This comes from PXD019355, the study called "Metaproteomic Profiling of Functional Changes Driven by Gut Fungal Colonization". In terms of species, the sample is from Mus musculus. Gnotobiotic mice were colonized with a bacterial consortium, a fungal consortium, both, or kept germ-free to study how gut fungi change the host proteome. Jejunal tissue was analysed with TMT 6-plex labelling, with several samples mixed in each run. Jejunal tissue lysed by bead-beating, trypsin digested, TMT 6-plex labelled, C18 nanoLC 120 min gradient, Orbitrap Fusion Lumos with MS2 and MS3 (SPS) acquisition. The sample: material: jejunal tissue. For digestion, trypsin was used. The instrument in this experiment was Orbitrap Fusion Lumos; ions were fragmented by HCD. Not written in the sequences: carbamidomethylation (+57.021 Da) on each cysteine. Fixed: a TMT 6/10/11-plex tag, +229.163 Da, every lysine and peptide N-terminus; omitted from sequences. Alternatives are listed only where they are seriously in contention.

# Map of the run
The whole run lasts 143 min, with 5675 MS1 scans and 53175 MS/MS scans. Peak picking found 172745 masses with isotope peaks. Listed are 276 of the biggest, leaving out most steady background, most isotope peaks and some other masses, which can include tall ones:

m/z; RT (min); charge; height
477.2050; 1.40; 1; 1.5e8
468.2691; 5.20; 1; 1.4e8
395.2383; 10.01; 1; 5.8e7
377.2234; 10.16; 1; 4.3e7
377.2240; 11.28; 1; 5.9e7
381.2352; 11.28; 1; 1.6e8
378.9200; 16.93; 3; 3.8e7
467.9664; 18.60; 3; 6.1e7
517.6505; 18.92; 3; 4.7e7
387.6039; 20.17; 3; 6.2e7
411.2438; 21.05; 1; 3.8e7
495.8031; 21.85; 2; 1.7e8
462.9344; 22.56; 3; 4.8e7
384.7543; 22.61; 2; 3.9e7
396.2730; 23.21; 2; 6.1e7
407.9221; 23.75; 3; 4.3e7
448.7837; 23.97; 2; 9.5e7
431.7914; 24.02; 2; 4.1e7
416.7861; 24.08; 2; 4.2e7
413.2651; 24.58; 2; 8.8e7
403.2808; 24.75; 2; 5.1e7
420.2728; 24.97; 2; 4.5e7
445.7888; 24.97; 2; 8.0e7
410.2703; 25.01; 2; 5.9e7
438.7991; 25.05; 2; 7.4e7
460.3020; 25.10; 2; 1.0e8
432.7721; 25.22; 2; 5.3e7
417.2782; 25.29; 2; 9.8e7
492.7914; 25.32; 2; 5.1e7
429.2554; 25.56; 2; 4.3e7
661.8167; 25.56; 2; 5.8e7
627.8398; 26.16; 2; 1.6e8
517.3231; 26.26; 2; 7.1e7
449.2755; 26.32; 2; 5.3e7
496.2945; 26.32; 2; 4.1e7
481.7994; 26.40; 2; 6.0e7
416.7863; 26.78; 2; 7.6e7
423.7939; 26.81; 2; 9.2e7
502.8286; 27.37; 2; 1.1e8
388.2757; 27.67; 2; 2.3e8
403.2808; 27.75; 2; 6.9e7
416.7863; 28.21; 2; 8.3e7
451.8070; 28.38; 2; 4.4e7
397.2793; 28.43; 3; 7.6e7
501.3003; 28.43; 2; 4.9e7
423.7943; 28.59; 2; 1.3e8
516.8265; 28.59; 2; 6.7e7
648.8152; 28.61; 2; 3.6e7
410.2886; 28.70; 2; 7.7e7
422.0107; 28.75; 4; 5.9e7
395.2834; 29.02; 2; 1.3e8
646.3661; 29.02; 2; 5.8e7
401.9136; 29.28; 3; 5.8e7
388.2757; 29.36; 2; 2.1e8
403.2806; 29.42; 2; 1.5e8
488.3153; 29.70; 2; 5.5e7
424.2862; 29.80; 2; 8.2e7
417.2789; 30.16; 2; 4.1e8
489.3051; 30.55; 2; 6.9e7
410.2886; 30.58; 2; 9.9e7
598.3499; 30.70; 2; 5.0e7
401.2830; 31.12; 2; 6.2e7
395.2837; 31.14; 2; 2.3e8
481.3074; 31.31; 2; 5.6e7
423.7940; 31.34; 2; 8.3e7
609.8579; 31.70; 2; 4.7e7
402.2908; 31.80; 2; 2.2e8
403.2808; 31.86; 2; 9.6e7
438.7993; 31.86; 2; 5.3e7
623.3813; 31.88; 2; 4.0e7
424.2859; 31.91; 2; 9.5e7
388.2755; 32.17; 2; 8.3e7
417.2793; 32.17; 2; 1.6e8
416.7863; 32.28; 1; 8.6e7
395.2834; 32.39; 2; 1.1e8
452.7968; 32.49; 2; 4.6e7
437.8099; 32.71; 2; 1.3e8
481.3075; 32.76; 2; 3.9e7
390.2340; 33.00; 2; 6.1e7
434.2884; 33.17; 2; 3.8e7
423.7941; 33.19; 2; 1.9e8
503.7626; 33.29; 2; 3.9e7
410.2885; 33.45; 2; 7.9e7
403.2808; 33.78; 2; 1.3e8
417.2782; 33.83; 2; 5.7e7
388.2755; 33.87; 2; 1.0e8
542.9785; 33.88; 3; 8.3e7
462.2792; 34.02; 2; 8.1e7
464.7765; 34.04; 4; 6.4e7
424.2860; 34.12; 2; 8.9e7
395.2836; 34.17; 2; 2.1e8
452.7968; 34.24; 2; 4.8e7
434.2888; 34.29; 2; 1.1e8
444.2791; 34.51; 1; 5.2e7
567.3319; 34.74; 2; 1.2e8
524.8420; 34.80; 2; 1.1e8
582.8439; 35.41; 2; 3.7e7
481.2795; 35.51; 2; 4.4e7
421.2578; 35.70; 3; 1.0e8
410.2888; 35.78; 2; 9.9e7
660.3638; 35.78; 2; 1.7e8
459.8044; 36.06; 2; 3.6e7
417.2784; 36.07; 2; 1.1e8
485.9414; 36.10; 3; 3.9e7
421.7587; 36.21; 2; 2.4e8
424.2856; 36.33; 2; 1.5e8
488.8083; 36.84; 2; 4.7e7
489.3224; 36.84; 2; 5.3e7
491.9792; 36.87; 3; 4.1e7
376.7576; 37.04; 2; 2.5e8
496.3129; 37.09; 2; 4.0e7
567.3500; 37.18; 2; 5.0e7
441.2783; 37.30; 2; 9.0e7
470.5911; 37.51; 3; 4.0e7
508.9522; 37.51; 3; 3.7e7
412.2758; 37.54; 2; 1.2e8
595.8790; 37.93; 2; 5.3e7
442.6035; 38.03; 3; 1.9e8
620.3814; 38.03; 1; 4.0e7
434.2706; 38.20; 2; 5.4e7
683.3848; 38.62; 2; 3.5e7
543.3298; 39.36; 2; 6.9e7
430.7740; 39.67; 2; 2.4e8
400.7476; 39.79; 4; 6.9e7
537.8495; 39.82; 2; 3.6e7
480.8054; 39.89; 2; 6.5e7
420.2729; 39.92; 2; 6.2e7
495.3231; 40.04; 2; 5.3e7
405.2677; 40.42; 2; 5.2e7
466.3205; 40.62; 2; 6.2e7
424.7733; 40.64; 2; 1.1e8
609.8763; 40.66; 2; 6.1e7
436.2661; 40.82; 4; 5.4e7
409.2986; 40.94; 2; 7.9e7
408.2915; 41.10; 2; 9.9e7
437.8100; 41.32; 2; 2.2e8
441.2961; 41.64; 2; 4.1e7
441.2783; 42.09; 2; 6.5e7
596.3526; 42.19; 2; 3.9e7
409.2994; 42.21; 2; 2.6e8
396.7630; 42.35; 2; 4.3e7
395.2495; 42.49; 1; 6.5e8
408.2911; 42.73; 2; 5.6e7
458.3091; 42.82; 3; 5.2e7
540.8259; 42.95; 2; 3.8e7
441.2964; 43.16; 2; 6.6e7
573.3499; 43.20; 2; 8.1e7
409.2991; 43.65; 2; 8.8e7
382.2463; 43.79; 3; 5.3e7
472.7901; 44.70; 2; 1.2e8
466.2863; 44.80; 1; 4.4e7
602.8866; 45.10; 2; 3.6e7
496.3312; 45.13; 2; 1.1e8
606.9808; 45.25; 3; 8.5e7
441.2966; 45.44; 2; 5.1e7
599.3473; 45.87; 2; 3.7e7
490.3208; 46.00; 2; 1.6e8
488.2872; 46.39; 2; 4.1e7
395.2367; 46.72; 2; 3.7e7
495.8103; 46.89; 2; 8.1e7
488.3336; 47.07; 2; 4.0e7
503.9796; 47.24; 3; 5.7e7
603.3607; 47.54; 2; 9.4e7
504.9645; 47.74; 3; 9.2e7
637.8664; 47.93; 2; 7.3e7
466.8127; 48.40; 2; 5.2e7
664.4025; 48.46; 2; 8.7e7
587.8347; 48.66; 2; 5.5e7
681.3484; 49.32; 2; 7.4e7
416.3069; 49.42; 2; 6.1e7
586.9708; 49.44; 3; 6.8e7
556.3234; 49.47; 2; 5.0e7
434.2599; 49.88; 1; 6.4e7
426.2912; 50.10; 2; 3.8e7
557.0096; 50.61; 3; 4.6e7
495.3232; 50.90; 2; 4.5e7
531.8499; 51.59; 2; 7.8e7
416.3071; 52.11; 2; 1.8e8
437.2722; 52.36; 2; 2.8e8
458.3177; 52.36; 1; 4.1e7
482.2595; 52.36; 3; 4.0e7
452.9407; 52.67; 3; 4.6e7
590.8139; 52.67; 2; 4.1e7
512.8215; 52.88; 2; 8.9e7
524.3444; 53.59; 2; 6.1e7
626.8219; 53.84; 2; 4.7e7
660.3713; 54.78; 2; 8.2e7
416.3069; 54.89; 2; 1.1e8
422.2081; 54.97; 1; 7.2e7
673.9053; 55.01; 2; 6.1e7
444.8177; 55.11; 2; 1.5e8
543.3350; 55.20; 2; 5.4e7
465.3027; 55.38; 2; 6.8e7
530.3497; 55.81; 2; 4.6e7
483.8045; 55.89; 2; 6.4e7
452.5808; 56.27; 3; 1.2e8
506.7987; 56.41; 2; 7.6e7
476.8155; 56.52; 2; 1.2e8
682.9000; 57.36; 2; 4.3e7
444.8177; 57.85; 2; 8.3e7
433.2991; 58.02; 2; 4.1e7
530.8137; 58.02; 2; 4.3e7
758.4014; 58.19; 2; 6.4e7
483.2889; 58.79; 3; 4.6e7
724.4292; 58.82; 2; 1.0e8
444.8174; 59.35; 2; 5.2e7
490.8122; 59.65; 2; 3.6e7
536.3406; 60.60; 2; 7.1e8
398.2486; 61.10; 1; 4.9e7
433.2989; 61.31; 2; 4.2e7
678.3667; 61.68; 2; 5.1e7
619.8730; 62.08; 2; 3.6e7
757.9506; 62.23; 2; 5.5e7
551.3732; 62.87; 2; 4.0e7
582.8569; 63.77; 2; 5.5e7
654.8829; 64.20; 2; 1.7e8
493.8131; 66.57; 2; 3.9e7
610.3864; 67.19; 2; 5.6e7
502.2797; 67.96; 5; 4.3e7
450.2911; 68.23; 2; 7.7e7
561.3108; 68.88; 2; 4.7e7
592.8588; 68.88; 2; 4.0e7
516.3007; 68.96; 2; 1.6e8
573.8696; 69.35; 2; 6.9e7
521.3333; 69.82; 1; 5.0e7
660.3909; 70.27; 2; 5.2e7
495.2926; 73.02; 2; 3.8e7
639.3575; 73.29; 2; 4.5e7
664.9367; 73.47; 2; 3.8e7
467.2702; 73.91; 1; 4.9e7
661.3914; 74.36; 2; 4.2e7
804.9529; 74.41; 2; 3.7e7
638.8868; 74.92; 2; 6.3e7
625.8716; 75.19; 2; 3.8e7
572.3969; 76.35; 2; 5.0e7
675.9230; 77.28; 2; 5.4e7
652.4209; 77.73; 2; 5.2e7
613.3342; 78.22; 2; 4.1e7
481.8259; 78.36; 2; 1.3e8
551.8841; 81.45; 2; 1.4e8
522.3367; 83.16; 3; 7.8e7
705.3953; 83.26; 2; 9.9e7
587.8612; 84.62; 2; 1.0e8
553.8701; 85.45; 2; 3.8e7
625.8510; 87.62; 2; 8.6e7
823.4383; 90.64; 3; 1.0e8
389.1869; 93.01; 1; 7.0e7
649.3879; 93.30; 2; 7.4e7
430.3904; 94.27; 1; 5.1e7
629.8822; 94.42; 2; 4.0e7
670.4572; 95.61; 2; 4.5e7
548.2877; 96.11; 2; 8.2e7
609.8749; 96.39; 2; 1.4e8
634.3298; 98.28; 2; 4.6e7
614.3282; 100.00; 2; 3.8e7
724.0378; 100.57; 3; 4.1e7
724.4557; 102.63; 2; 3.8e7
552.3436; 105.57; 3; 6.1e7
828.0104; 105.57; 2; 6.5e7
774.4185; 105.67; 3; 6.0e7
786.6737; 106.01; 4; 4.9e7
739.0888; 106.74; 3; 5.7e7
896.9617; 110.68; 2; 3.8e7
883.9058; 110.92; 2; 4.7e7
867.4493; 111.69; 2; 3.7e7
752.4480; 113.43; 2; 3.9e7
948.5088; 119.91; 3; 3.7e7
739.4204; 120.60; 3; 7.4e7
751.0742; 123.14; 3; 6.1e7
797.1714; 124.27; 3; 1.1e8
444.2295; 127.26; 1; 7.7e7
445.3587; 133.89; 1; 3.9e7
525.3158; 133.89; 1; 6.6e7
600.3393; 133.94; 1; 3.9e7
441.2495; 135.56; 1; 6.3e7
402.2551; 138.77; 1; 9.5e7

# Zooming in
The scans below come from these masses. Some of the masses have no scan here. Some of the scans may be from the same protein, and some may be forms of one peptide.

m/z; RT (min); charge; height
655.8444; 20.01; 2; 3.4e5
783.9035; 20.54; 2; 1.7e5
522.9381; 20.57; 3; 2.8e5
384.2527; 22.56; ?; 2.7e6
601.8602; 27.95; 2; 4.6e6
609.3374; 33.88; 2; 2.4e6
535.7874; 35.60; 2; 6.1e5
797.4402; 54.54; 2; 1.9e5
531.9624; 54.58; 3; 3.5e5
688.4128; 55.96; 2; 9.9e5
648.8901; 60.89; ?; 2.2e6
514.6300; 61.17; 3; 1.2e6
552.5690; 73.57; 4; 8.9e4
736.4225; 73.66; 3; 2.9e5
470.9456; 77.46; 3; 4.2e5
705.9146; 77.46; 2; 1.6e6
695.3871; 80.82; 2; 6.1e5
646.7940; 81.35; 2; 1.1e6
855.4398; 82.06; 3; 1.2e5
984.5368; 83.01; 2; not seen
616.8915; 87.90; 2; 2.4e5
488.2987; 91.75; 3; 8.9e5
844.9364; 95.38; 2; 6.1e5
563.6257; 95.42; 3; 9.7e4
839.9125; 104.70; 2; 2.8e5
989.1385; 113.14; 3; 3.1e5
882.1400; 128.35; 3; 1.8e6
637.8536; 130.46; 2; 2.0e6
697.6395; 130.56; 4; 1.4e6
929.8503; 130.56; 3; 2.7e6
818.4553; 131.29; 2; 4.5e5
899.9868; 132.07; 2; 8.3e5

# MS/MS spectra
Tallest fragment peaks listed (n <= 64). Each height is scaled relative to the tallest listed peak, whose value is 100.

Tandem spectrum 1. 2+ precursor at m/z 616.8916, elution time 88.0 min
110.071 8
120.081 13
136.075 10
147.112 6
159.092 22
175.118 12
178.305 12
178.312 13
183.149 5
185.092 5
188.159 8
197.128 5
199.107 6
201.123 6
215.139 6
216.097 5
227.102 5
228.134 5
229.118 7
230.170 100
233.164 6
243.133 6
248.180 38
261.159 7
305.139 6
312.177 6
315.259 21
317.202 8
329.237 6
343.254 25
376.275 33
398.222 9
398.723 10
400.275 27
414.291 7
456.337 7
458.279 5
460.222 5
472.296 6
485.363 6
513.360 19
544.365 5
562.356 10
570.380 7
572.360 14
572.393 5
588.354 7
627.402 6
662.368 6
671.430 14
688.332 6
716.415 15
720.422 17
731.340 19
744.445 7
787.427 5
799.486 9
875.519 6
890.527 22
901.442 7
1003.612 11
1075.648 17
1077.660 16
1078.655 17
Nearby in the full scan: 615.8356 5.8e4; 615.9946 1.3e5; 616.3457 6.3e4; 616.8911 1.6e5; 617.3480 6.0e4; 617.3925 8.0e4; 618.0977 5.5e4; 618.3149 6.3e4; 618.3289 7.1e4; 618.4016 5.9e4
Assigned peaks: y1 at 376.275, y2 at 562.356, y4 at 720.422, y6 at 890.527, b1 at 343.254, b2 at 400.275, b3 at 513.360, b4 at 570.380, b5 at 671.430, a1 at 315.259, a3 at 485.363, GLG internal at 228.134, Imm-W at 159.092, tag ion at 230.170
Proposed peptides: {"IGLGTWK": "very high, 98%"}

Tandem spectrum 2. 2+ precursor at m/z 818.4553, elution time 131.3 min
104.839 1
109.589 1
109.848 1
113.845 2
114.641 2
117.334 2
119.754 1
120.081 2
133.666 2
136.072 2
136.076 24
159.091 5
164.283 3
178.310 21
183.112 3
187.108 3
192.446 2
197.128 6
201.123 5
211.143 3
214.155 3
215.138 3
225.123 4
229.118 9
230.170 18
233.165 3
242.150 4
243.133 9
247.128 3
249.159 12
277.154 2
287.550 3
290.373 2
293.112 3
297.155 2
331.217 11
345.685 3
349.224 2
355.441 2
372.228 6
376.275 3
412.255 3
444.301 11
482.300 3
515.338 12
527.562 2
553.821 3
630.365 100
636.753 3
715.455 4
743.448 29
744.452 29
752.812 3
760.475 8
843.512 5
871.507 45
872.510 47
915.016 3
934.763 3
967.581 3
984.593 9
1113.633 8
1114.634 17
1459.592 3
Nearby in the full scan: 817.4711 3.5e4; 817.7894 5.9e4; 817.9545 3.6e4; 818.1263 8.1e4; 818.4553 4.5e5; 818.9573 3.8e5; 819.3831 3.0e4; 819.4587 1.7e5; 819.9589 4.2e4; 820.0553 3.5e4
Assigned peaks: y2 at 247.128, b1 at 331.217, b2 at 444.301, b3 at 515.338, b4 at 630.365, b5 at 743.448, b6 at 871.507, b7 at 984.593, b8 at 1113.633, y2-H2O at 229.118, a5 at 715.455, a6 at 843.512, LQ-CO internal at 214.155, LE-CO internal at 215.138, LE-H2O internal at 225.123, LQ internal at 242.150, LE internal at 243.133, YL-CO internal at 249.159, YL internal at 277.154, EY internal at 293.112, Imm-Y at 136.076, tag ion at 230.170, b6 isotope at 872.510
Proposed peptides: {"TLADLQLEYLDL": "very high, 99%"}

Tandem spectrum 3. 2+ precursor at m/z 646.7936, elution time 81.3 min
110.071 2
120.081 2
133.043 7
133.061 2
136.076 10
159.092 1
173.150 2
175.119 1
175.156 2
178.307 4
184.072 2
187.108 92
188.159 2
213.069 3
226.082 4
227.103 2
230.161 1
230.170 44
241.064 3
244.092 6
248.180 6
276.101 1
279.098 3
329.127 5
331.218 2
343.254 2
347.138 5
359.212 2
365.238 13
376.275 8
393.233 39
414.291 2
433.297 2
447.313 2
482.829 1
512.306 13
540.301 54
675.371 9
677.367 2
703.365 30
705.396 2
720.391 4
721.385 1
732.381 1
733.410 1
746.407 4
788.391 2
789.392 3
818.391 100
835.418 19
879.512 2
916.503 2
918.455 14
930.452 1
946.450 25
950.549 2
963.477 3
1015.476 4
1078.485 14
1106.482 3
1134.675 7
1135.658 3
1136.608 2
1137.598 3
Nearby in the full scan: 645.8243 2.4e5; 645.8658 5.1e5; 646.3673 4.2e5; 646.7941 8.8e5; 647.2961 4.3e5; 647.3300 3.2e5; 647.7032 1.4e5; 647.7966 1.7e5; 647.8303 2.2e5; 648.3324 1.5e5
Assigned peaks: y2 at 187.108, y3 at 347.138, b1 at 393.233, b2 at 540.301, b3 at 703.365, b4 at 818.391, b5 at 946.450, b6 at 1106.482, y3-H2O at 329.127, a1 at 365.238, a2 at 512.306, a3 at 675.371, a5 at 918.455, a6 at 1078.485, DQ internal at 244.092, YD internal at 279.098, Imm-F at 120.081, Imm-C(cam) at 133.043, Imm-Y at 136.076, tag ion at 230.170
Proposed peptides: {"YFYDQCPA": "very high, 98%"}

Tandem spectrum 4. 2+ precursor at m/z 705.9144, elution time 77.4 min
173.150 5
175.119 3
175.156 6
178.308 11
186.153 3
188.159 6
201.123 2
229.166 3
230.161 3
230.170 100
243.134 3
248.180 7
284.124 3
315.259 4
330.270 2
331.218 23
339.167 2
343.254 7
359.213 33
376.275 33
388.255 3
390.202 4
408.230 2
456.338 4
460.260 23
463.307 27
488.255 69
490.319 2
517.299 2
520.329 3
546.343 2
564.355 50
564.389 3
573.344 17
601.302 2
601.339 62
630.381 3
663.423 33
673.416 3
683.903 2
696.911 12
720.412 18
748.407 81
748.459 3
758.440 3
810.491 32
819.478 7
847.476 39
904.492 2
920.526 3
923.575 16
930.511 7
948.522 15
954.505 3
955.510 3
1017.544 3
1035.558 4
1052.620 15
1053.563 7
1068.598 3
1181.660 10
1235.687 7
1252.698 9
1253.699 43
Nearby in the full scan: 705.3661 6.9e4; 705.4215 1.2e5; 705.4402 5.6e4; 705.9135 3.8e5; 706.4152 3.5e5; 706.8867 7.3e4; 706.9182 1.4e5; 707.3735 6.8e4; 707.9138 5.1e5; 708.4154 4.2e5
Assigned peaks: y1 at 376.275, y2 at 463.307, y3 at 564.355, y4 at 663.423, y5 at 810.491, y6 at 923.575, y7 at 1052.620, b1 at 359.213, b2 at 488.255, b3 at 601.339, b4 at 748.407, b5 at 847.476, b6 at 948.522, b7 at 1035.558, y3-H2O at 546.343, b6-H2O at 930.511, b7-H2O at 1017.544, a1 at 331.218, a2 at 460.260, a3 at 573.344, a4 at 720.412, a5 at 819.478, a6 at 920.526, prec-H2O++ at 696.911, VT internal at 201.123, EL internal at 243.134, ELF internal at 390.202, tag ion at 230.170
Proposed peptides: {"EELFVTSK": "very high, 99%"}

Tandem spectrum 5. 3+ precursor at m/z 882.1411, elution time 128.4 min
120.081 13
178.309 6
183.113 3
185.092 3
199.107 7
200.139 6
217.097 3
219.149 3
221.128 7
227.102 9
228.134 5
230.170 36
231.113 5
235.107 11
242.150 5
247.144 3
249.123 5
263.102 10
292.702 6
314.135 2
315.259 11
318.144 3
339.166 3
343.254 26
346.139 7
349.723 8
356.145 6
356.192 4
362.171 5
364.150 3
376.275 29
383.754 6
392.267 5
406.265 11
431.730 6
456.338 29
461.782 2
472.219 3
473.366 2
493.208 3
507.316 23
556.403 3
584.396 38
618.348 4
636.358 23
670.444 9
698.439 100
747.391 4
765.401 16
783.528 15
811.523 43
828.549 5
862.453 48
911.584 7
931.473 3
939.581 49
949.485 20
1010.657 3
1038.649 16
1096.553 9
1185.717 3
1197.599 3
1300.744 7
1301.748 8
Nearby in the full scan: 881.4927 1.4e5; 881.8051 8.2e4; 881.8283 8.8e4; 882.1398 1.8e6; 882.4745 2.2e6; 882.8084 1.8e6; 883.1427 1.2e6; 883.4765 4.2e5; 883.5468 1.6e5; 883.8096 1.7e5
Assigned peaks: y1 at 376.275, y2 at 507.316, y3 at 636.358, y4 at 765.401, y5 at 862.453, y5++ at 431.730, y6 at 949.485, y7 at 1096.553, y8 at 1197.599, b1 at 343.254, b2 at 456.338, b3 at 584.396, b4 at 698.439, b5 at 811.523, b6 at 939.581, b7 at 1038.649, b8 at 1185.717, b9 at 1300.744, y3-H2O at 618.348, y4-H2O at 747.391, y6-H2O at 931.473, a1 at 315.259, a3 at 556.403, a4 at 670.444, a5 at 783.528, a6 at 911.584, a7 at 1010.657, SP internal at 185.092, PE-CO internal at 199.107, NI-CO internal at 200.139, FS-H2O internal at 217.097, VF-CO internal at 219.149, FT-CO internal at 221.128, PE internal at 227.102, NI internal at 228.134, FT-H2O internal at 231.113, FS internal at 235.107, LQ internal at 242.150, VF internal at 247.144, FT internal at 249.123, FD internal at 263.102, SPE internal at 314.135, DFT-H2O internal at 346.139, PEE internal at 356.145, LQN internal at 356.192, VFD internal at 362.171, DFT internal at 364.150, Imm-F at 120.081, tag ion at 230.170, b9 isotope at 1301.748
Proposed peptides: {"ILQNIQVFDFTFSPEEMK": "very high, 99%"}

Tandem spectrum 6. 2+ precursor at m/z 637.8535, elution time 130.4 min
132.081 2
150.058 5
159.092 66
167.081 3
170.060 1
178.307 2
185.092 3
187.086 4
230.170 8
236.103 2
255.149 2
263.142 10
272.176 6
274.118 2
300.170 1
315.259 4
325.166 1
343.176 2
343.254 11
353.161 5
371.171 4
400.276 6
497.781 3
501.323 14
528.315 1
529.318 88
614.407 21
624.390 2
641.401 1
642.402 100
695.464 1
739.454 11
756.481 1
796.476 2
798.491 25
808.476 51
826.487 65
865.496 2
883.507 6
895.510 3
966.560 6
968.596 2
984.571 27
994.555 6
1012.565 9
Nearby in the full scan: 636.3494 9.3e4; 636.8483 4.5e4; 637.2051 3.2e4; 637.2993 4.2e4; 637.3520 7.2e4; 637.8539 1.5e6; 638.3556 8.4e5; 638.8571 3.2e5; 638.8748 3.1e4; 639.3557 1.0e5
Assigned peaks: y1 at 150.058, y2 at 263.142, b1 at 343.254, b2 at 400.276, b3 at 529.318, b4 at 642.402, b5 at 739.454, b6 at 826.487, b7 at 1012.565, b4-H2O at 624.390, b6-H2O at 808.476, b7-H2O at 994.555, a1 at 315.259, a3 at 501.323, a4 at 614.407, a6 at 798.491, a7 at 984.571, PS-H2O internal at 167.081, PS internal at 185.092, WI-CO internal at 272.176, SW internal at 274.118, WI internal at 300.170, PSW-H2O internal at 353.161, PSW internal at 371.171, Imm-W at 159.092, tag ion at 230.170
Proposed peptides: {"LGELPSWIM": "very high, 99%"}

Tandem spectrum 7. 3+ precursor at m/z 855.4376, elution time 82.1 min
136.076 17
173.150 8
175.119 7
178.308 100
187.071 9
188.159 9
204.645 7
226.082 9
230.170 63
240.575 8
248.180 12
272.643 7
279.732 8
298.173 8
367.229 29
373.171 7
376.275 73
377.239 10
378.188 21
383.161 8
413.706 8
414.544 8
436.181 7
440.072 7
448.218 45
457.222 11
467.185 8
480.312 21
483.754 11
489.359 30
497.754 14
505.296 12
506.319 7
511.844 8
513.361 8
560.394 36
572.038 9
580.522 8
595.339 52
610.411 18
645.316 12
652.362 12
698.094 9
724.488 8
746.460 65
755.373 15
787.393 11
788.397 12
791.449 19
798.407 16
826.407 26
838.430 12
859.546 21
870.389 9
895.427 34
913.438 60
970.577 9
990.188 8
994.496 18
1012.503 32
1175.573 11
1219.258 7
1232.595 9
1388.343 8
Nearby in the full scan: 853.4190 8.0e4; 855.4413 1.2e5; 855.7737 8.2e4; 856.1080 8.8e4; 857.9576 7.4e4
Assigned peaks: y1 at 376.275, y2 at 489.359, y3 at 560.394, y5 at 746.460, y6 at 859.546, b1 at 367.229, b2 at 480.312, b3 at 595.339, b3++ at 298.173, b4 at 755.373, b4++ at 378.188, b5 at 826.407, b5++ at 413.706, b6 at 913.438, b6++ at 457.222, b7 at 1012.503, b8 at 1175.573, b9 at 1232.595, y7-H2O at 970.577, b6-H2O at 895.427, b6-H2O++ at 448.218, b7-H2O at 994.496, b7-H2O++ at 497.754, a5 at 798.407, GE internal at 187.071, Imm-Y at 136.076, tag ion at 230.170
Proposed peptides: {"HIDCASVYGNETEIGEALK": "very high, 99%"}

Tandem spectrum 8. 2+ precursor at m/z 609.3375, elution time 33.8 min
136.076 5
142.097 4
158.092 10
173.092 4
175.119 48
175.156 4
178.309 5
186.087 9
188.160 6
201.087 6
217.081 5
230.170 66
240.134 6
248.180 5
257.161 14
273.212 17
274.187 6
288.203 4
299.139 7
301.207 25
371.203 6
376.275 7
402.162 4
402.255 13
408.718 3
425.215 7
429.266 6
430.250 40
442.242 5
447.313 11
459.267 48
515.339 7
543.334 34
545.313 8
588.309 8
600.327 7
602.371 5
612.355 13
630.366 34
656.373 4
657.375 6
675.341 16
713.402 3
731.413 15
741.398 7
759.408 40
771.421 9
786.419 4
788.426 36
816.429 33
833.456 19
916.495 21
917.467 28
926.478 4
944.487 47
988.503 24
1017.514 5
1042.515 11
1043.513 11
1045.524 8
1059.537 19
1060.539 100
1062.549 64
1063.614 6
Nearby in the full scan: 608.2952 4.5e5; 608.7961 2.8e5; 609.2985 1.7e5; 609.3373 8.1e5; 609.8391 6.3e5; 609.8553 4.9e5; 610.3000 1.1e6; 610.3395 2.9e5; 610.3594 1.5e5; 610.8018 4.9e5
Assigned peaks: y1 at 175.119, y2 at 274.187, y4 at 459.267, y5 at 588.309, y6 at 675.341, y7 at 788.426, y8 at 917.467, b1 at 301.207, b2 at 430.250, b3 at 543.334, b4 at 630.366, b5 at 759.408, b6 at 816.429, b7 at 944.487, y1-NH3 at 158.092, y2-NH3 at 257.161, y4-NH3 at 442.242, b4-H2O at 612.355, b5-H2O at 741.398, b7-H2O at 926.478, a1 at 273.212, a2 at 402.255, a3 at 515.339, a4 at 602.371, a5 at 731.413, a7 at 916.495, prec-H2O++ at 600.327, GQ internal at 186.087, SE internal at 217.081, SEGQ internal at 402.162, tag ion at 230.170
Proposed peptides: {"AELSEGQVR": "very high, 99%"}

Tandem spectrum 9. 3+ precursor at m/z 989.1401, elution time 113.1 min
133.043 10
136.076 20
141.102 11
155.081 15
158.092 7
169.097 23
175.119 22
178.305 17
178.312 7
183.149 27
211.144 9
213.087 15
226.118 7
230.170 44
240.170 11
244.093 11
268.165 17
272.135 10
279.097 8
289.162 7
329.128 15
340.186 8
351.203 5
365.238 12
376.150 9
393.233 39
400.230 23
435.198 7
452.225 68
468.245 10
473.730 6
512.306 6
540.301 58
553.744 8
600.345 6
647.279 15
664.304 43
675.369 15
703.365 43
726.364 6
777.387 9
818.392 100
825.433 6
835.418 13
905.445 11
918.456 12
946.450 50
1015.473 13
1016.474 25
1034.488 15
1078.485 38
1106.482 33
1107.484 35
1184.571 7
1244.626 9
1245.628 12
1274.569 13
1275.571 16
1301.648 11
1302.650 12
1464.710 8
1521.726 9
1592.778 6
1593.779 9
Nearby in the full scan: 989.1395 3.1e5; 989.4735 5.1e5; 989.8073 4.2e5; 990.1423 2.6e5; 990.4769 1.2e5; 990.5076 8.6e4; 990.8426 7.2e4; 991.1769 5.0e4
Relative to scan 3, the neutral mass is about 1672.83 Da heavier. The peaks in common include that scan's b1, b2, b3, b4, b5 and b6.
Assigned peaks: y1 at 175.119, y2 at 289.162, y3 at 452.225, y5 at 664.304, y6 at 777.387, y7 at 905.445, y8 at 1034.488, y10 at 1244.626, y11 at 1301.648, y12 at 1464.710, y13 at 1521.726, y14 at 1592.778, b1 at 393.233, b2 at 540.301, b3 at 703.365, b4 at 818.392, b5 at 946.450, b6 at 1106.482, b8 at 1274.569, y1-NH3 at 158.092, y2-NH3 at 272.135, y3-NH3 at 435.198, y5-NH3 at 647.279, y8-H2O at 1016.474, a1 at 365.238, a2 at 512.306, a3 at 675.369, a5 at 918.456, a6 at 1078.485, PA-CO internal at 141.102, GP internal at 155.081, PA internal at 169.097, PI-CO internal at 183.149, PI internal at 211.144, PD internal at 213.087, DQ internal at 244.093, PAV internal at 268.165, YD internal at 279.097, CPA internal at 329.128, PIE internal at 340.186, PDY internal at 376.150, PIEQ internal at 468.245, Imm-C(cam) at 133.043, Imm-Y at 136.076, tag ion at 230.170, b6 isotope at 1107.484, y10 isotope at 1245.628, b8 isotope at 1275.571, y11 isotope at 1302.650, y14 isotope at 1593.779
Proposed peptides: {"YFYDQCPAVAGYGPIEQLPDYNR": "very high, 99%"}

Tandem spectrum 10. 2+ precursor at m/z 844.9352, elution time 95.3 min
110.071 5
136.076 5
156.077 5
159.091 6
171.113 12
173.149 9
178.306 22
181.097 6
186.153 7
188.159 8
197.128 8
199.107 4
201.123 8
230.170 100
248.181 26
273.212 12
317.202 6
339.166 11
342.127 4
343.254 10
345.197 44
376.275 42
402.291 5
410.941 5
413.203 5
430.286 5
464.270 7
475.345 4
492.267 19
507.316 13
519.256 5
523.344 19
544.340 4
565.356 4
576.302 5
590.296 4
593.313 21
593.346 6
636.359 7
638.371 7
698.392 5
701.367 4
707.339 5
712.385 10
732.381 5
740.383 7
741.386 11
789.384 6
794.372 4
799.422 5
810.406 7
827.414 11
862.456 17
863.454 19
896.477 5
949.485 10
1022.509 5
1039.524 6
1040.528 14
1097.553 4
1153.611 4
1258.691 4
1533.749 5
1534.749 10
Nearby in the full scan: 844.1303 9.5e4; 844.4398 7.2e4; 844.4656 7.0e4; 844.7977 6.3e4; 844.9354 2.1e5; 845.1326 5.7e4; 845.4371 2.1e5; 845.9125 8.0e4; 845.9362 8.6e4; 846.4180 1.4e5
Compared with scan 5, the neutral mass is about 955.55 Da lighter. Recurring here: that scan's y1, y2, y3, y5 and y6. Moved by the same mass: that scan's b9 to 345.197 (b1 here).
Assigned peaks: y1 at 376.275, y2 at 507.316, y3 at 636.359, y5 at 862.456, y6 at 949.485, b1 at 345.197, b2 at 492.267, b3 at 593.313, b4 at 740.383, b5 at 827.414, y8-H2O++ at 590.296, a1 at 317.202, a2 at 464.270, a4 at 712.385, a5 at 799.422, tag ion at 230.170
Proposed peptides: {"DFTFSPEEMK": "very high, 99%"}

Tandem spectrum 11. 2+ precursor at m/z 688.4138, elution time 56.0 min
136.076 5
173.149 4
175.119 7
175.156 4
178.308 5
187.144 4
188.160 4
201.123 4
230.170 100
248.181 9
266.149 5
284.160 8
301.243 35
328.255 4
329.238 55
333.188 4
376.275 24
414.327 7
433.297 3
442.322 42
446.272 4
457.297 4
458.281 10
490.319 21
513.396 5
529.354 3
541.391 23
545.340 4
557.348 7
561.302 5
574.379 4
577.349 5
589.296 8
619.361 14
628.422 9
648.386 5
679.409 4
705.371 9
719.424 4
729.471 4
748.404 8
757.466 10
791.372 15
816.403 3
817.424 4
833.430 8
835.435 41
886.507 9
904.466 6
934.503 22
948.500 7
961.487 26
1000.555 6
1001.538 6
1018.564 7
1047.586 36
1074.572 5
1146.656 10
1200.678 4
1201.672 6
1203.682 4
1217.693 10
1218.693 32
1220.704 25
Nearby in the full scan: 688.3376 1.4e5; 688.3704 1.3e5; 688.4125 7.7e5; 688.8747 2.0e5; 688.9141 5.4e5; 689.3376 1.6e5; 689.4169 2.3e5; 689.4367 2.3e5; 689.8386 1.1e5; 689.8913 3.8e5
Assigned peaks: y1 at 376.275, y2 at 490.319, y3 at 619.361, y6 at 934.503, y7 at 1047.586, b1 at 329.238, b2 at 442.322, b3 at 557.348, b5 at 757.466, b6 at 886.507, b7 at 1000.555, a1 at 301.243, a2 at 414.327, a3 at 529.354, a5 at 729.471, prec-H2O++ at 679.409, tag ion at 230.170
Proposed peptides: {"VLDISENK": "very high, 98%"}

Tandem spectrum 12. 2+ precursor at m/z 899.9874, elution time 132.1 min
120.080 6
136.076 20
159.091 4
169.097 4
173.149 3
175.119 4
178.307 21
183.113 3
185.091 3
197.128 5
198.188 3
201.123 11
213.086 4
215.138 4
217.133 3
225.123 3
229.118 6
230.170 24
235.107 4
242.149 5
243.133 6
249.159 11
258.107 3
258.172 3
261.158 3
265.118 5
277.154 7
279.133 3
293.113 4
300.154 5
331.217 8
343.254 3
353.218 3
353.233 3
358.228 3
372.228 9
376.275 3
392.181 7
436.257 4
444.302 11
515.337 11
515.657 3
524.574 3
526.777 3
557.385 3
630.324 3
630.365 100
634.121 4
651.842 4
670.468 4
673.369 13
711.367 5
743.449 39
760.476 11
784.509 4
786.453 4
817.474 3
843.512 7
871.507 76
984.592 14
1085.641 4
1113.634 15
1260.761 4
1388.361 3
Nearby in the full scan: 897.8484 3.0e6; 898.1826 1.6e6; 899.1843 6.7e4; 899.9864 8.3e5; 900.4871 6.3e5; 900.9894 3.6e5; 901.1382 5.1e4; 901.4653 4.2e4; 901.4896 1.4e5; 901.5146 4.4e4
Compared with scan 2, this peptide measures about 163.06 Da heavier. Recurring here: that scan's b1, b2, b3, b4, b5, b6, b7 and b8.
Assigned peaks: b1 at 331.217, b2 at 444.302, b3 at 515.337, b4 at 630.365, b5 at 743.449, b6 at 871.507, b7 at 984.592, b8 at 1113.634, y2-H2O at 277.154, y3-H2O at 392.181, a6 at 843.512, a8 at 1085.641, DL-CO internal at 201.123, LE-CO internal at 215.138, LE-H2O internal at 225.123, DL internal at 229.118, LQ internal at 242.149, LE internal at 243.133, EY-CO internal at 265.118, EY internal at 293.113, LAD internal at 300.154, Imm-Y at 136.076, tag ion at 230.170
Proposed peptides: {"TLADLQLEYLDLY": "very high, 99%"}

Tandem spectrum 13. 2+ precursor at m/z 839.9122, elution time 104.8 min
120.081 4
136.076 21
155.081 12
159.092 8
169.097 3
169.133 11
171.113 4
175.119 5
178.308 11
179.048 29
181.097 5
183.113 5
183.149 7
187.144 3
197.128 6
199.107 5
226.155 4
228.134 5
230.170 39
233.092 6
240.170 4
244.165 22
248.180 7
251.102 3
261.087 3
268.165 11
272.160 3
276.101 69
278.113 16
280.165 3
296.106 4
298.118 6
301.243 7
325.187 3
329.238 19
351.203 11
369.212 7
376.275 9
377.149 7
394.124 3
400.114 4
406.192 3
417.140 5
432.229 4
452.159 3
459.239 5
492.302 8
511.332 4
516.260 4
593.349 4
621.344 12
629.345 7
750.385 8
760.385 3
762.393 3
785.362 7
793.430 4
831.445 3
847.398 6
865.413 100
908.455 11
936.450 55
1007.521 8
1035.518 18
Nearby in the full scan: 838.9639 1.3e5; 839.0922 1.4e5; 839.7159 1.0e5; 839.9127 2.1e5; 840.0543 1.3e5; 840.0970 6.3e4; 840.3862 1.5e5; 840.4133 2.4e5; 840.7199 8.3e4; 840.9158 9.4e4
Assigned peaks: y1 at 179.048, y2 at 276.101, y3 at 377.149, b1 at 329.238, b2 at 492.302, b3 at 621.344, b4 at 750.385, b5 at 865.413, b6 at 936.450, b7 at 1035.518, b5-H2O at 847.398, a1 at 301.243, a3 at 593.349, a6 at 908.455, a7 at 1007.521, PG internal at 155.081, VP-CO internal at 169.133, AV internal at 171.113, TP-H2O internal at 181.097, VP internal at 197.128, TP internal at 199.107, AVP internal at 268.165, GLT internal at 272.160, AVPG internal at 325.187, PGLT internal at 369.212, Imm-Y at 136.076, tag ion at 230.170
Proposed peptides: {"VYEEDAVPGLTPC": "very high, 99%"}

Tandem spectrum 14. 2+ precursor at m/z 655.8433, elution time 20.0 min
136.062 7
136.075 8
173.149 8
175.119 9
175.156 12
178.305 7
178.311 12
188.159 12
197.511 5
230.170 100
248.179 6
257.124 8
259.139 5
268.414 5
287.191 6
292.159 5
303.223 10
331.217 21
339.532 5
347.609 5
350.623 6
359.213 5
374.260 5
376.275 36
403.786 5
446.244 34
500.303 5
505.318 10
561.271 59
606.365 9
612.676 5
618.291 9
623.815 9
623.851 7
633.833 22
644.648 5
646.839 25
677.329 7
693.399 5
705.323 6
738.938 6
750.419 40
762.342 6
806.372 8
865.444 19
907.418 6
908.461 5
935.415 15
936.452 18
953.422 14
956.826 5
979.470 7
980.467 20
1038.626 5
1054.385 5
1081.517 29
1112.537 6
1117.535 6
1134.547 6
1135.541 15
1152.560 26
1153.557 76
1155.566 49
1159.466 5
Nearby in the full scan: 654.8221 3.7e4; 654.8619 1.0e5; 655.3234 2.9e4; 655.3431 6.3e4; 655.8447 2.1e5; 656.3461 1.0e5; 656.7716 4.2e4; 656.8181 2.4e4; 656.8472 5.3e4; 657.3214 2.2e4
Assigned peaks: y1 at 376.275, y2 at 505.318, y3 at 606.365, y4 at 693.399, y5 at 750.419, y6 at 865.444, y7 at 980.467, b1 at 331.217, b2 at 446.244, b3 at 561.271, b4 at 618.291, b5 at 705.323, b6 at 806.372, b7 at 935.415, a1 at 303.223, a5 at 677.329, a7 at 907.418, prec-H2O++ at 646.839, tag ion at 230.170
Proposed peptides: {"TDDGSTEK": "very high, 99%"}

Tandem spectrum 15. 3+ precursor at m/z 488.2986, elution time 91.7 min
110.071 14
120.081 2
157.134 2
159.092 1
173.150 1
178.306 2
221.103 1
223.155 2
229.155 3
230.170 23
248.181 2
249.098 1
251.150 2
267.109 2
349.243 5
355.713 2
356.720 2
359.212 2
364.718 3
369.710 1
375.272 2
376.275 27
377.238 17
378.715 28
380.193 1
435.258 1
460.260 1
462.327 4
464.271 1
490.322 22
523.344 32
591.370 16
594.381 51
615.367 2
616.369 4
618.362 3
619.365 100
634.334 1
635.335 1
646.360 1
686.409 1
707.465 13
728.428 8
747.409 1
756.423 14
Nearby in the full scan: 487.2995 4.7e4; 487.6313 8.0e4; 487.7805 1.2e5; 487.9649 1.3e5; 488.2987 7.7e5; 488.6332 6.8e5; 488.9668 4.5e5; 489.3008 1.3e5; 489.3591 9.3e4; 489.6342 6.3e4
Assigned peaks: y1 at 376.275, y2 at 523.344, y3 at 594.381, y4 at 707.465, b1 at 377.238, b2 at 490.322, b3 at 619.365, b4 at 756.423, b4++ at 378.715, b5++ at 435.258, b4-H2O++ at 369.710, a1 at 349.243, a2 at 462.327, a3 at 591.370, a4 at 728.428, HL-CO internal at 223.155, EH-H2O internal at 249.098, HL internal at 251.150, EH internal at 267.109, LEH internal at 380.193, Imm-H at 110.071, Imm-F at 120.081, tag ion at 230.170
Proposed peptides: {"FLEHLAFK": "very high, 99%"}

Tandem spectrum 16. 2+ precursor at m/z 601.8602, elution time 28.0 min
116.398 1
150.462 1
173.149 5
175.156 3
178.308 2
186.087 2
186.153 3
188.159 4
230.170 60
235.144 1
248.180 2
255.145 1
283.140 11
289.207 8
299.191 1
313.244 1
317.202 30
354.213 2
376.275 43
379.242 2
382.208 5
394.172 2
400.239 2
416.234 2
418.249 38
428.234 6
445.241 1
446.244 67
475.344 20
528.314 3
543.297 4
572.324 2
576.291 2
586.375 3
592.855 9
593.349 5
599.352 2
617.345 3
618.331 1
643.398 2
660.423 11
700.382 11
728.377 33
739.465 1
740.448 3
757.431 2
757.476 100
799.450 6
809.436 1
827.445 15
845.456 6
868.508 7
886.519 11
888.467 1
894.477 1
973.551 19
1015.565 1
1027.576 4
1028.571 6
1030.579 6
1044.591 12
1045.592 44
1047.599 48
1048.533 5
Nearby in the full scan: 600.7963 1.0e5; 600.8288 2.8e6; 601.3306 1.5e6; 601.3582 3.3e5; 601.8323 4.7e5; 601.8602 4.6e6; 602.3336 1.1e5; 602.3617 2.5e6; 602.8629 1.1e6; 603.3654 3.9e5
Assigned peaks: y1 at 376.275, y2 at 475.344, y4 at 660.423, y5 at 757.476, y5++ at 379.242, y6 at 886.519, b1 at 317.202, b2 at 446.244, b3 at 543.297, b5 at 728.377, b6 at 827.445, y3-NH3 at 586.375, y4-NH3 at 643.398, y5-NH3 at 740.448, y6-H2O at 868.508, b2-H2O at 428.234, b6-H2O at 809.436, a1 at 289.207, a2 at 418.249, a5 at 700.382, a6 at 799.450, prec-H2O++ at 592.855, prec-NH3++ at 593.349, GQ internal at 186.087, PGQ internal at 283.140, PGQV internal at 382.208, tag ion at 230.170
Proposed peptides: {"SEPGQVK": "very high, 99%"}

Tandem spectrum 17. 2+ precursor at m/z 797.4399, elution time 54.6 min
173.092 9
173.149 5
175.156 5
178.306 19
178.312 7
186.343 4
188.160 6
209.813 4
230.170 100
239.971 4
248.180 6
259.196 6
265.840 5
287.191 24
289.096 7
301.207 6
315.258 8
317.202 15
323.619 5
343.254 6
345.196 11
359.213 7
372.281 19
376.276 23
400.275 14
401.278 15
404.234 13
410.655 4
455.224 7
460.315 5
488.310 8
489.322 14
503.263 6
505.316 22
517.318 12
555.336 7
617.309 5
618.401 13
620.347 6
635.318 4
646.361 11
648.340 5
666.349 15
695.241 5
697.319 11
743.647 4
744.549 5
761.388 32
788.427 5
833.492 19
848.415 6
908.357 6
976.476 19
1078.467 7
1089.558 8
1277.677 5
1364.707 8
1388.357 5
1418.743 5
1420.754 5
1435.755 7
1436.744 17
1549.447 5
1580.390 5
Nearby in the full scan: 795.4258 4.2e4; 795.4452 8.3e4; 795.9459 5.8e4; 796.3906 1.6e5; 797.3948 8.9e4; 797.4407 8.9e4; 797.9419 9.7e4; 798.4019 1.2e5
Assigned peaks: y1 at 376.276, y2 at 505.316, y3 at 618.401, y5 at 833.492, y9 at 1277.677, b1 at 317.202, b2 at 404.234, b3 at 517.318, b4 at 646.361, b5 at 761.388, b6 at 848.415, b7 at 976.476, b8 at 1089.558, a3 at 489.322, prec-H2O++ at 788.427, tag ion at 230.170
Proposed peptides: {"SSLEDSQIEK": "very high, 99%"}

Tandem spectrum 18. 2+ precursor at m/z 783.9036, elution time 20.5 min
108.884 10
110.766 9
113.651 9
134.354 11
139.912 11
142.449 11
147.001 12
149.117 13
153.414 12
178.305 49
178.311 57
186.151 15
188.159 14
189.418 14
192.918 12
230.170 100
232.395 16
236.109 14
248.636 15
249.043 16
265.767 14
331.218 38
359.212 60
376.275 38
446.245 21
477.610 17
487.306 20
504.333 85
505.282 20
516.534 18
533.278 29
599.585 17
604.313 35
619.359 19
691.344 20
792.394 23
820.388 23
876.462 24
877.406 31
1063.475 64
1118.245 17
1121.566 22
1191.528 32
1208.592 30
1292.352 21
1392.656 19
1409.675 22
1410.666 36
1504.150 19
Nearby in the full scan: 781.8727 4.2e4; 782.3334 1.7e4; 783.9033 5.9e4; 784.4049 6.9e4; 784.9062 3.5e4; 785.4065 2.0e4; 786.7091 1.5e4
Assigned peaks: y1 at 376.275, y2 at 504.333, y3 at 619.359, y6 at 876.462, y9 at 1121.566, y10 at 1208.592, b1 at 359.212, b2 at 446.245, b3 at 533.278, b4 at 604.313, b5 at 691.344, b6 at 820.388, b7 at 877.406, b9 at 1063.475, b10 at 1191.528, y2-NH3 at 487.306, a1 at 331.218, a3 at 505.282, a6 at 792.394, tag ion at 230.170
Proposed peptides: {"ESSASEGADQK": "very high, 99%"}

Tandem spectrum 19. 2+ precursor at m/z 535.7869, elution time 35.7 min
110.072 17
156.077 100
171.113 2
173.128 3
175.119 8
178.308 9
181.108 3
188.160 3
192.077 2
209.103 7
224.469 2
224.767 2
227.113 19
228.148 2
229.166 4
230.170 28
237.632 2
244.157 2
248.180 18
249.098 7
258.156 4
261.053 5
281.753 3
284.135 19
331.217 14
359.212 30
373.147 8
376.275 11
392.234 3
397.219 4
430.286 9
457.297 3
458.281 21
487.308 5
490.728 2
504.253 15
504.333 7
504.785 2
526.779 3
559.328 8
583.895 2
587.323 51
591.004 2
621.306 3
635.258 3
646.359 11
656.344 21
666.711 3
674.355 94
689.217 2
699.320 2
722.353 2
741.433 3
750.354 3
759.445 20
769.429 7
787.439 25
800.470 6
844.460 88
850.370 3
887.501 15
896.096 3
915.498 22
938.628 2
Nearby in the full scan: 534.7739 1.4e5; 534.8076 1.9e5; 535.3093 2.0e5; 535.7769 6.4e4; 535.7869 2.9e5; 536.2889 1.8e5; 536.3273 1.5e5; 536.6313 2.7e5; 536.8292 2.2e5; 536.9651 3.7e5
Assigned peaks: y1 at 156.077, y2 at 227.113, y3 at 284.135, y4 at 397.219, b1 at 359.212, b2 at 458.281, b3 at 587.323, b4 at 674.355, b5 at 787.439, b6 at 844.460, b7 at 915.498, y2-H2O at 209.103, b4-H2O at 656.344, b5-H2O at 769.429, a1 at 331.217, a2 at 430.286, a3 at 559.328, a4 at 646.359, a5 at 759.445, a7 at 887.501, prec-H2O++ at 526.779, IG internal at 171.113, Imm-H at 110.072, tag ion at 230.170
Proposed peptides: {"EVESIGAH": "very high, 99%"}

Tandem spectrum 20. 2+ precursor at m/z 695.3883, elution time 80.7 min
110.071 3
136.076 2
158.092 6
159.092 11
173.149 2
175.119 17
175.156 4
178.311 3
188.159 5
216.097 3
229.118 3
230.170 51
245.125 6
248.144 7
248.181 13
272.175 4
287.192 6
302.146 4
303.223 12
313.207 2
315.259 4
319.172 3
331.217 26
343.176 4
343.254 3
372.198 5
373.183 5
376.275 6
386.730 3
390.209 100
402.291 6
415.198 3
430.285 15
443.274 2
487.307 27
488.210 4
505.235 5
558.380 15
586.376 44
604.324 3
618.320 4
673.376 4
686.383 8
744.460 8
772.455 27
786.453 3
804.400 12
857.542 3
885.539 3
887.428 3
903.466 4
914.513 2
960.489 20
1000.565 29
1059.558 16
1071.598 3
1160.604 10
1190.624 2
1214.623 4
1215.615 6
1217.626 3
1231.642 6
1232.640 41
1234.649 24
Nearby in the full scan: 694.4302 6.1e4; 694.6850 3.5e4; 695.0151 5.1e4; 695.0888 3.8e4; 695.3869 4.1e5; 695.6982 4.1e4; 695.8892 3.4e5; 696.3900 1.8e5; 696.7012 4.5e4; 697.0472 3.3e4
Assigned peaks: y1 at 175.119, y3 at 319.172, y4 at 390.209, y5 at 505.235, y6 at 618.320, y7 at 804.400, y8 at 903.466, y9 at 960.489, y10 at 1059.558, b1 at 331.217, b2 at 430.285, b3 at 487.307, b4 at 586.376, b5 at 772.455, b6 at 885.539, b7 at 1000.565, b8 at 1071.598, y1-NH3 at 158.092, y2-NH3 at 245.125, y3-NH3 at 302.146, y4-H2O at 372.198, y4-NH3 at 373.183, y5-NH3 at 488.210, a1 at 303.223, a2 at 402.291, a4 at 558.380, a5 at 744.460, a6 at 857.542, prec-H2O++ at 686.383, AGS internal at 216.097, ID internal at 229.118, GVW internal at 343.176, WID internal at 415.198, Imm-W at 159.092, tag ion at 230.170
Proposed peptides: {"TVGVWIDAGSR": "very high, 99%"}

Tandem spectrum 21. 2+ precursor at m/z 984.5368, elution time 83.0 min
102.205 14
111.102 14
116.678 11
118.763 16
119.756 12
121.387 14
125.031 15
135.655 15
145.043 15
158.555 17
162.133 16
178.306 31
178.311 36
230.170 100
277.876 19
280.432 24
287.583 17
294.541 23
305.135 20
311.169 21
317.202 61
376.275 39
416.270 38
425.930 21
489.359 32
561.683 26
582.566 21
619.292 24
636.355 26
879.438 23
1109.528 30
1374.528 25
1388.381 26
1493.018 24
Compared with scan 7, this peptide measures about 596.23 Da lighter. The peaks in common include scan 7's y1 and y2. Moved by the same mass: that scan's b6 to 317.202 (b1 here), b7 to 416.270 (b2 here), b9 to 636.355 (b4 here).
Assigned peaks: y1 at 376.275, y2 at 489.359, b1 at 317.202, b2 at 416.270, b4 at 636.355, b6 at 879.438, b8 at 1109.528, tag ion at 230.170
Proposed peptides: {"SVYGNETEIGEALK": "very high, 99%"}

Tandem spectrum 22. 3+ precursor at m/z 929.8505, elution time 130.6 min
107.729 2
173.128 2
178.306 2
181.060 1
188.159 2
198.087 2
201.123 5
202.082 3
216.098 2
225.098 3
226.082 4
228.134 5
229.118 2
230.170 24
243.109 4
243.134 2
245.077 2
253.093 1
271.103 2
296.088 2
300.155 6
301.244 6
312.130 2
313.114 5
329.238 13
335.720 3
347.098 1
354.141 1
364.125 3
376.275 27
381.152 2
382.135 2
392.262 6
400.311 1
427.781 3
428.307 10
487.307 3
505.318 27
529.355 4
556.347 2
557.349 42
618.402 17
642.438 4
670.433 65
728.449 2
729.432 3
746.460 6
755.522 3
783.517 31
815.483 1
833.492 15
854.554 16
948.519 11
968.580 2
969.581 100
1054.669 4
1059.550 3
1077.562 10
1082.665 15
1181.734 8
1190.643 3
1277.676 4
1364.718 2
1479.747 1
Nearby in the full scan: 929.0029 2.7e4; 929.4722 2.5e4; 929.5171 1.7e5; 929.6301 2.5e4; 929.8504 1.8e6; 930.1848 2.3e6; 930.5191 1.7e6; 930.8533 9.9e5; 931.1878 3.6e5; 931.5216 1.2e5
Compared with scan 17, the neutral mass is about 1193.66 Da heavier. Shared peaks include scan 17's y1, y2, y3, y5 and y9.
Assigned peaks: y1 at 376.275, y2 at 505.318, y3 at 618.402, y4 at 746.460, y5 at 833.492, y6 at 948.519, y7 at 1077.562, y8 at 1190.643, y9 at 1277.676, y10 at 1364.718, y17++ at 1059.550, b1 at 329.238, b2 at 428.307, b3 at 557.349, b4 at 670.433, b5 at 783.517, b6 at 854.554, b7 at 969.581, b8 at 1082.665, b9 at 1181.734, y2-H2O at 487.307, y4-H2O at 728.449, y4-NH3 at 729.432, y5-H2O at 815.483, a1 at 301.244, a2 at 400.311, a3 at 529.355, a4 at 642.438, a5 at 755.522, a8 at 1054.669, SL-CO internal at 173.128, SQ-H2O internal at 198.087, SL internal at 201.123, NS internal at 202.082, SQ internal at 216.098, VQ internal at 228.134, VE internal at 229.118, QN internal at 243.109, EL internal at 243.134, ED internal at 245.077, LAD internal at 300.155, tag ion at 230.170
Proposed peptides: {"VVELLADIVQNSSLEDSQIEK": "very high, 99%"}

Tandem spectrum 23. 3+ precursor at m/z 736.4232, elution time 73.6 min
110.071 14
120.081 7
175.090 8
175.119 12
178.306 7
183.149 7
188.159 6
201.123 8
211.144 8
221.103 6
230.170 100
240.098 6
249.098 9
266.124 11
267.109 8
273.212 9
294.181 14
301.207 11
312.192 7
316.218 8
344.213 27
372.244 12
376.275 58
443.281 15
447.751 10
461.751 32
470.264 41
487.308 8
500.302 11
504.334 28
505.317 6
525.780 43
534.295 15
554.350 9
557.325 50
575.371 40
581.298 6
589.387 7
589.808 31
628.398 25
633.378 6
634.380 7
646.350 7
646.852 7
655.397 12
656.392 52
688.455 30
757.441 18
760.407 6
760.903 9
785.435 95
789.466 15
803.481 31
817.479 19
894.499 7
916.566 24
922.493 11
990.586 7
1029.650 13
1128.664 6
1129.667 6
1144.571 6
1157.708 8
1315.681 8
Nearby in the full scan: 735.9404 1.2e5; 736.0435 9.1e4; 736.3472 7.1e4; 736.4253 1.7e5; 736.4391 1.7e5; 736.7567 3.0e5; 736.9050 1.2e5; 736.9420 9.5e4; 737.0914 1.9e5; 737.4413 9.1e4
Assigned peaks: y1 at 376.275, y2 at 504.334, y3 at 575.371, y4 at 688.455, y5 at 803.481, y6 at 916.566, y7 at 1029.650, y8 at 1157.708, b1 at 301.207, b2 at 372.244, b3 at 443.281, b4 at 500.302, b5 at 557.325, b6 at 656.392, b7 at 785.435, b8 at 922.493, b8++ at 461.751, b9++ at 525.780, b10++ at 589.808, b11++ at 646.350, b13++ at 760.407, y2-NH3 at 487.308, y9-H2O++ at 634.380, b10-NH3++ at 581.298, a1 at 273.212, a6 at 628.398, a7 at 757.441, a8 at 894.499, EH-H2O internal at 249.098, HQ internal at 266.124, EH internal at 267.109, QLLD internal at 470.264, Imm-H at 110.071, tag ion at 230.170, b11++ isotope at 646.852, b13++ isotope at 760.903
Proposed peptides: {"AAAGGVEHQQLLDLAQK": "very high, 99%"}

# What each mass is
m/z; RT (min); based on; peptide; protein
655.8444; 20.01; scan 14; TDDGSTEK; Safb
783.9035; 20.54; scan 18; ESSASEGADQK; Safb (or a close relative)
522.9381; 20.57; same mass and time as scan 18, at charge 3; ESSASEGADQK; Safb (or a close relative)
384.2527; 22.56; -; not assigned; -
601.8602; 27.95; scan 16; SEPGQVK; Akr1a1
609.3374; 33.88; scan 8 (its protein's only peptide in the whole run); AELSEGQVR; Tpm1 (rests on one peptide)
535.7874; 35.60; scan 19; EVESIGAH; Uqcrc1
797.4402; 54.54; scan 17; SSLEDSQIEK; Uqcrc1
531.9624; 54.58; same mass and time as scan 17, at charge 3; SSLEDSQIEK; Uqcrc1
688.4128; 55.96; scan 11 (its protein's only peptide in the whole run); VLDISENK; Lrrd1 (rests on one peptide)
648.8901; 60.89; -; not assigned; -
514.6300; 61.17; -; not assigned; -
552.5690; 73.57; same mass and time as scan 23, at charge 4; AAAGGVEHQQLLDLAQK; Uqcrc1
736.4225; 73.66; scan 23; AAAGGVEHQQLLDLAQK; Uqcrc1
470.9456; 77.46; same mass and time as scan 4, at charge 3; EELFVTSK; Akr1a1
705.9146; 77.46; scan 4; EELFVTSK; Akr1a1
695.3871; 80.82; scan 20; TVGVWIDAGSR; Uqcrc1
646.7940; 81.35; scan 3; YFYDQCPA; Uqcrc1
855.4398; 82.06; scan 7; HIDCASVYGNETEIGEALK; Akr1a1
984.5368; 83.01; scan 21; SVYGNETEIGEALK; Akr1a1
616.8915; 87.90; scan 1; IGLGTWK; Akr1a1 (or a close relative)
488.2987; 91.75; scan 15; FLEHLAFK; Uqcrc1
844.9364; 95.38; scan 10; DFTFSPEEMK; Akr1a1
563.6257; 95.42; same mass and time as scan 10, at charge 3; DFTFSPEEMK; Akr1a1
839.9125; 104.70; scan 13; VYEEDAVPGLTPC; Uqcrc1
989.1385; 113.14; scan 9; YFYDQCPAVAGYGPIEQLPDYNR; Uqcrc1
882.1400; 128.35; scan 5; ILQNIQVFDFTFSPEEMK; Akr1a1
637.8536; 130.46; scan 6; LGELPSWIM; Atp5mf
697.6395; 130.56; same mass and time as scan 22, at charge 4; VVELLADIVQNSSLEDSQIEK; Uqcrc1
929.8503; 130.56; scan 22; VVELLADIVQNSSLEDSQIEK; Uqcrc1
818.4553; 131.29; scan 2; TLADLQLEYLDL; Akr1a1
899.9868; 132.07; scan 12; TLADLQLEYLDLY; Akr1a1

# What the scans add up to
- Scans 1, 2, 4, 5, 7, 10, 12, 16 and 21: 9 peptides of Aldo-keto reductase family 1 member A1 (Akr1a1, Q9JII6). These scans cover residues 17-30, 43-61, 73-80, 98-110 and 270-287 of its 325 residues. 1 of the peptides could also come from a close relative.
- Scans 3, 9, 13, 15, 17, 19, 20, 22 and 23: 9 peptides of Cytochrome b-c1 complex subunit 1, mitochondrial (Uqcrc1, Q9CZ13). These scans cover residues 70-80, 92-99, 112-119, 143-163, 232-248, 256-268 and 448-470 of its 480 residues.
- Scans 14 and 18: 2 peptides of Scaffold attachment factor B1 (Safb, D3YXK2). These scans cover residues 393-403 and 550-557 of its 937 residues. 1 of the peptides could also come from a close relative.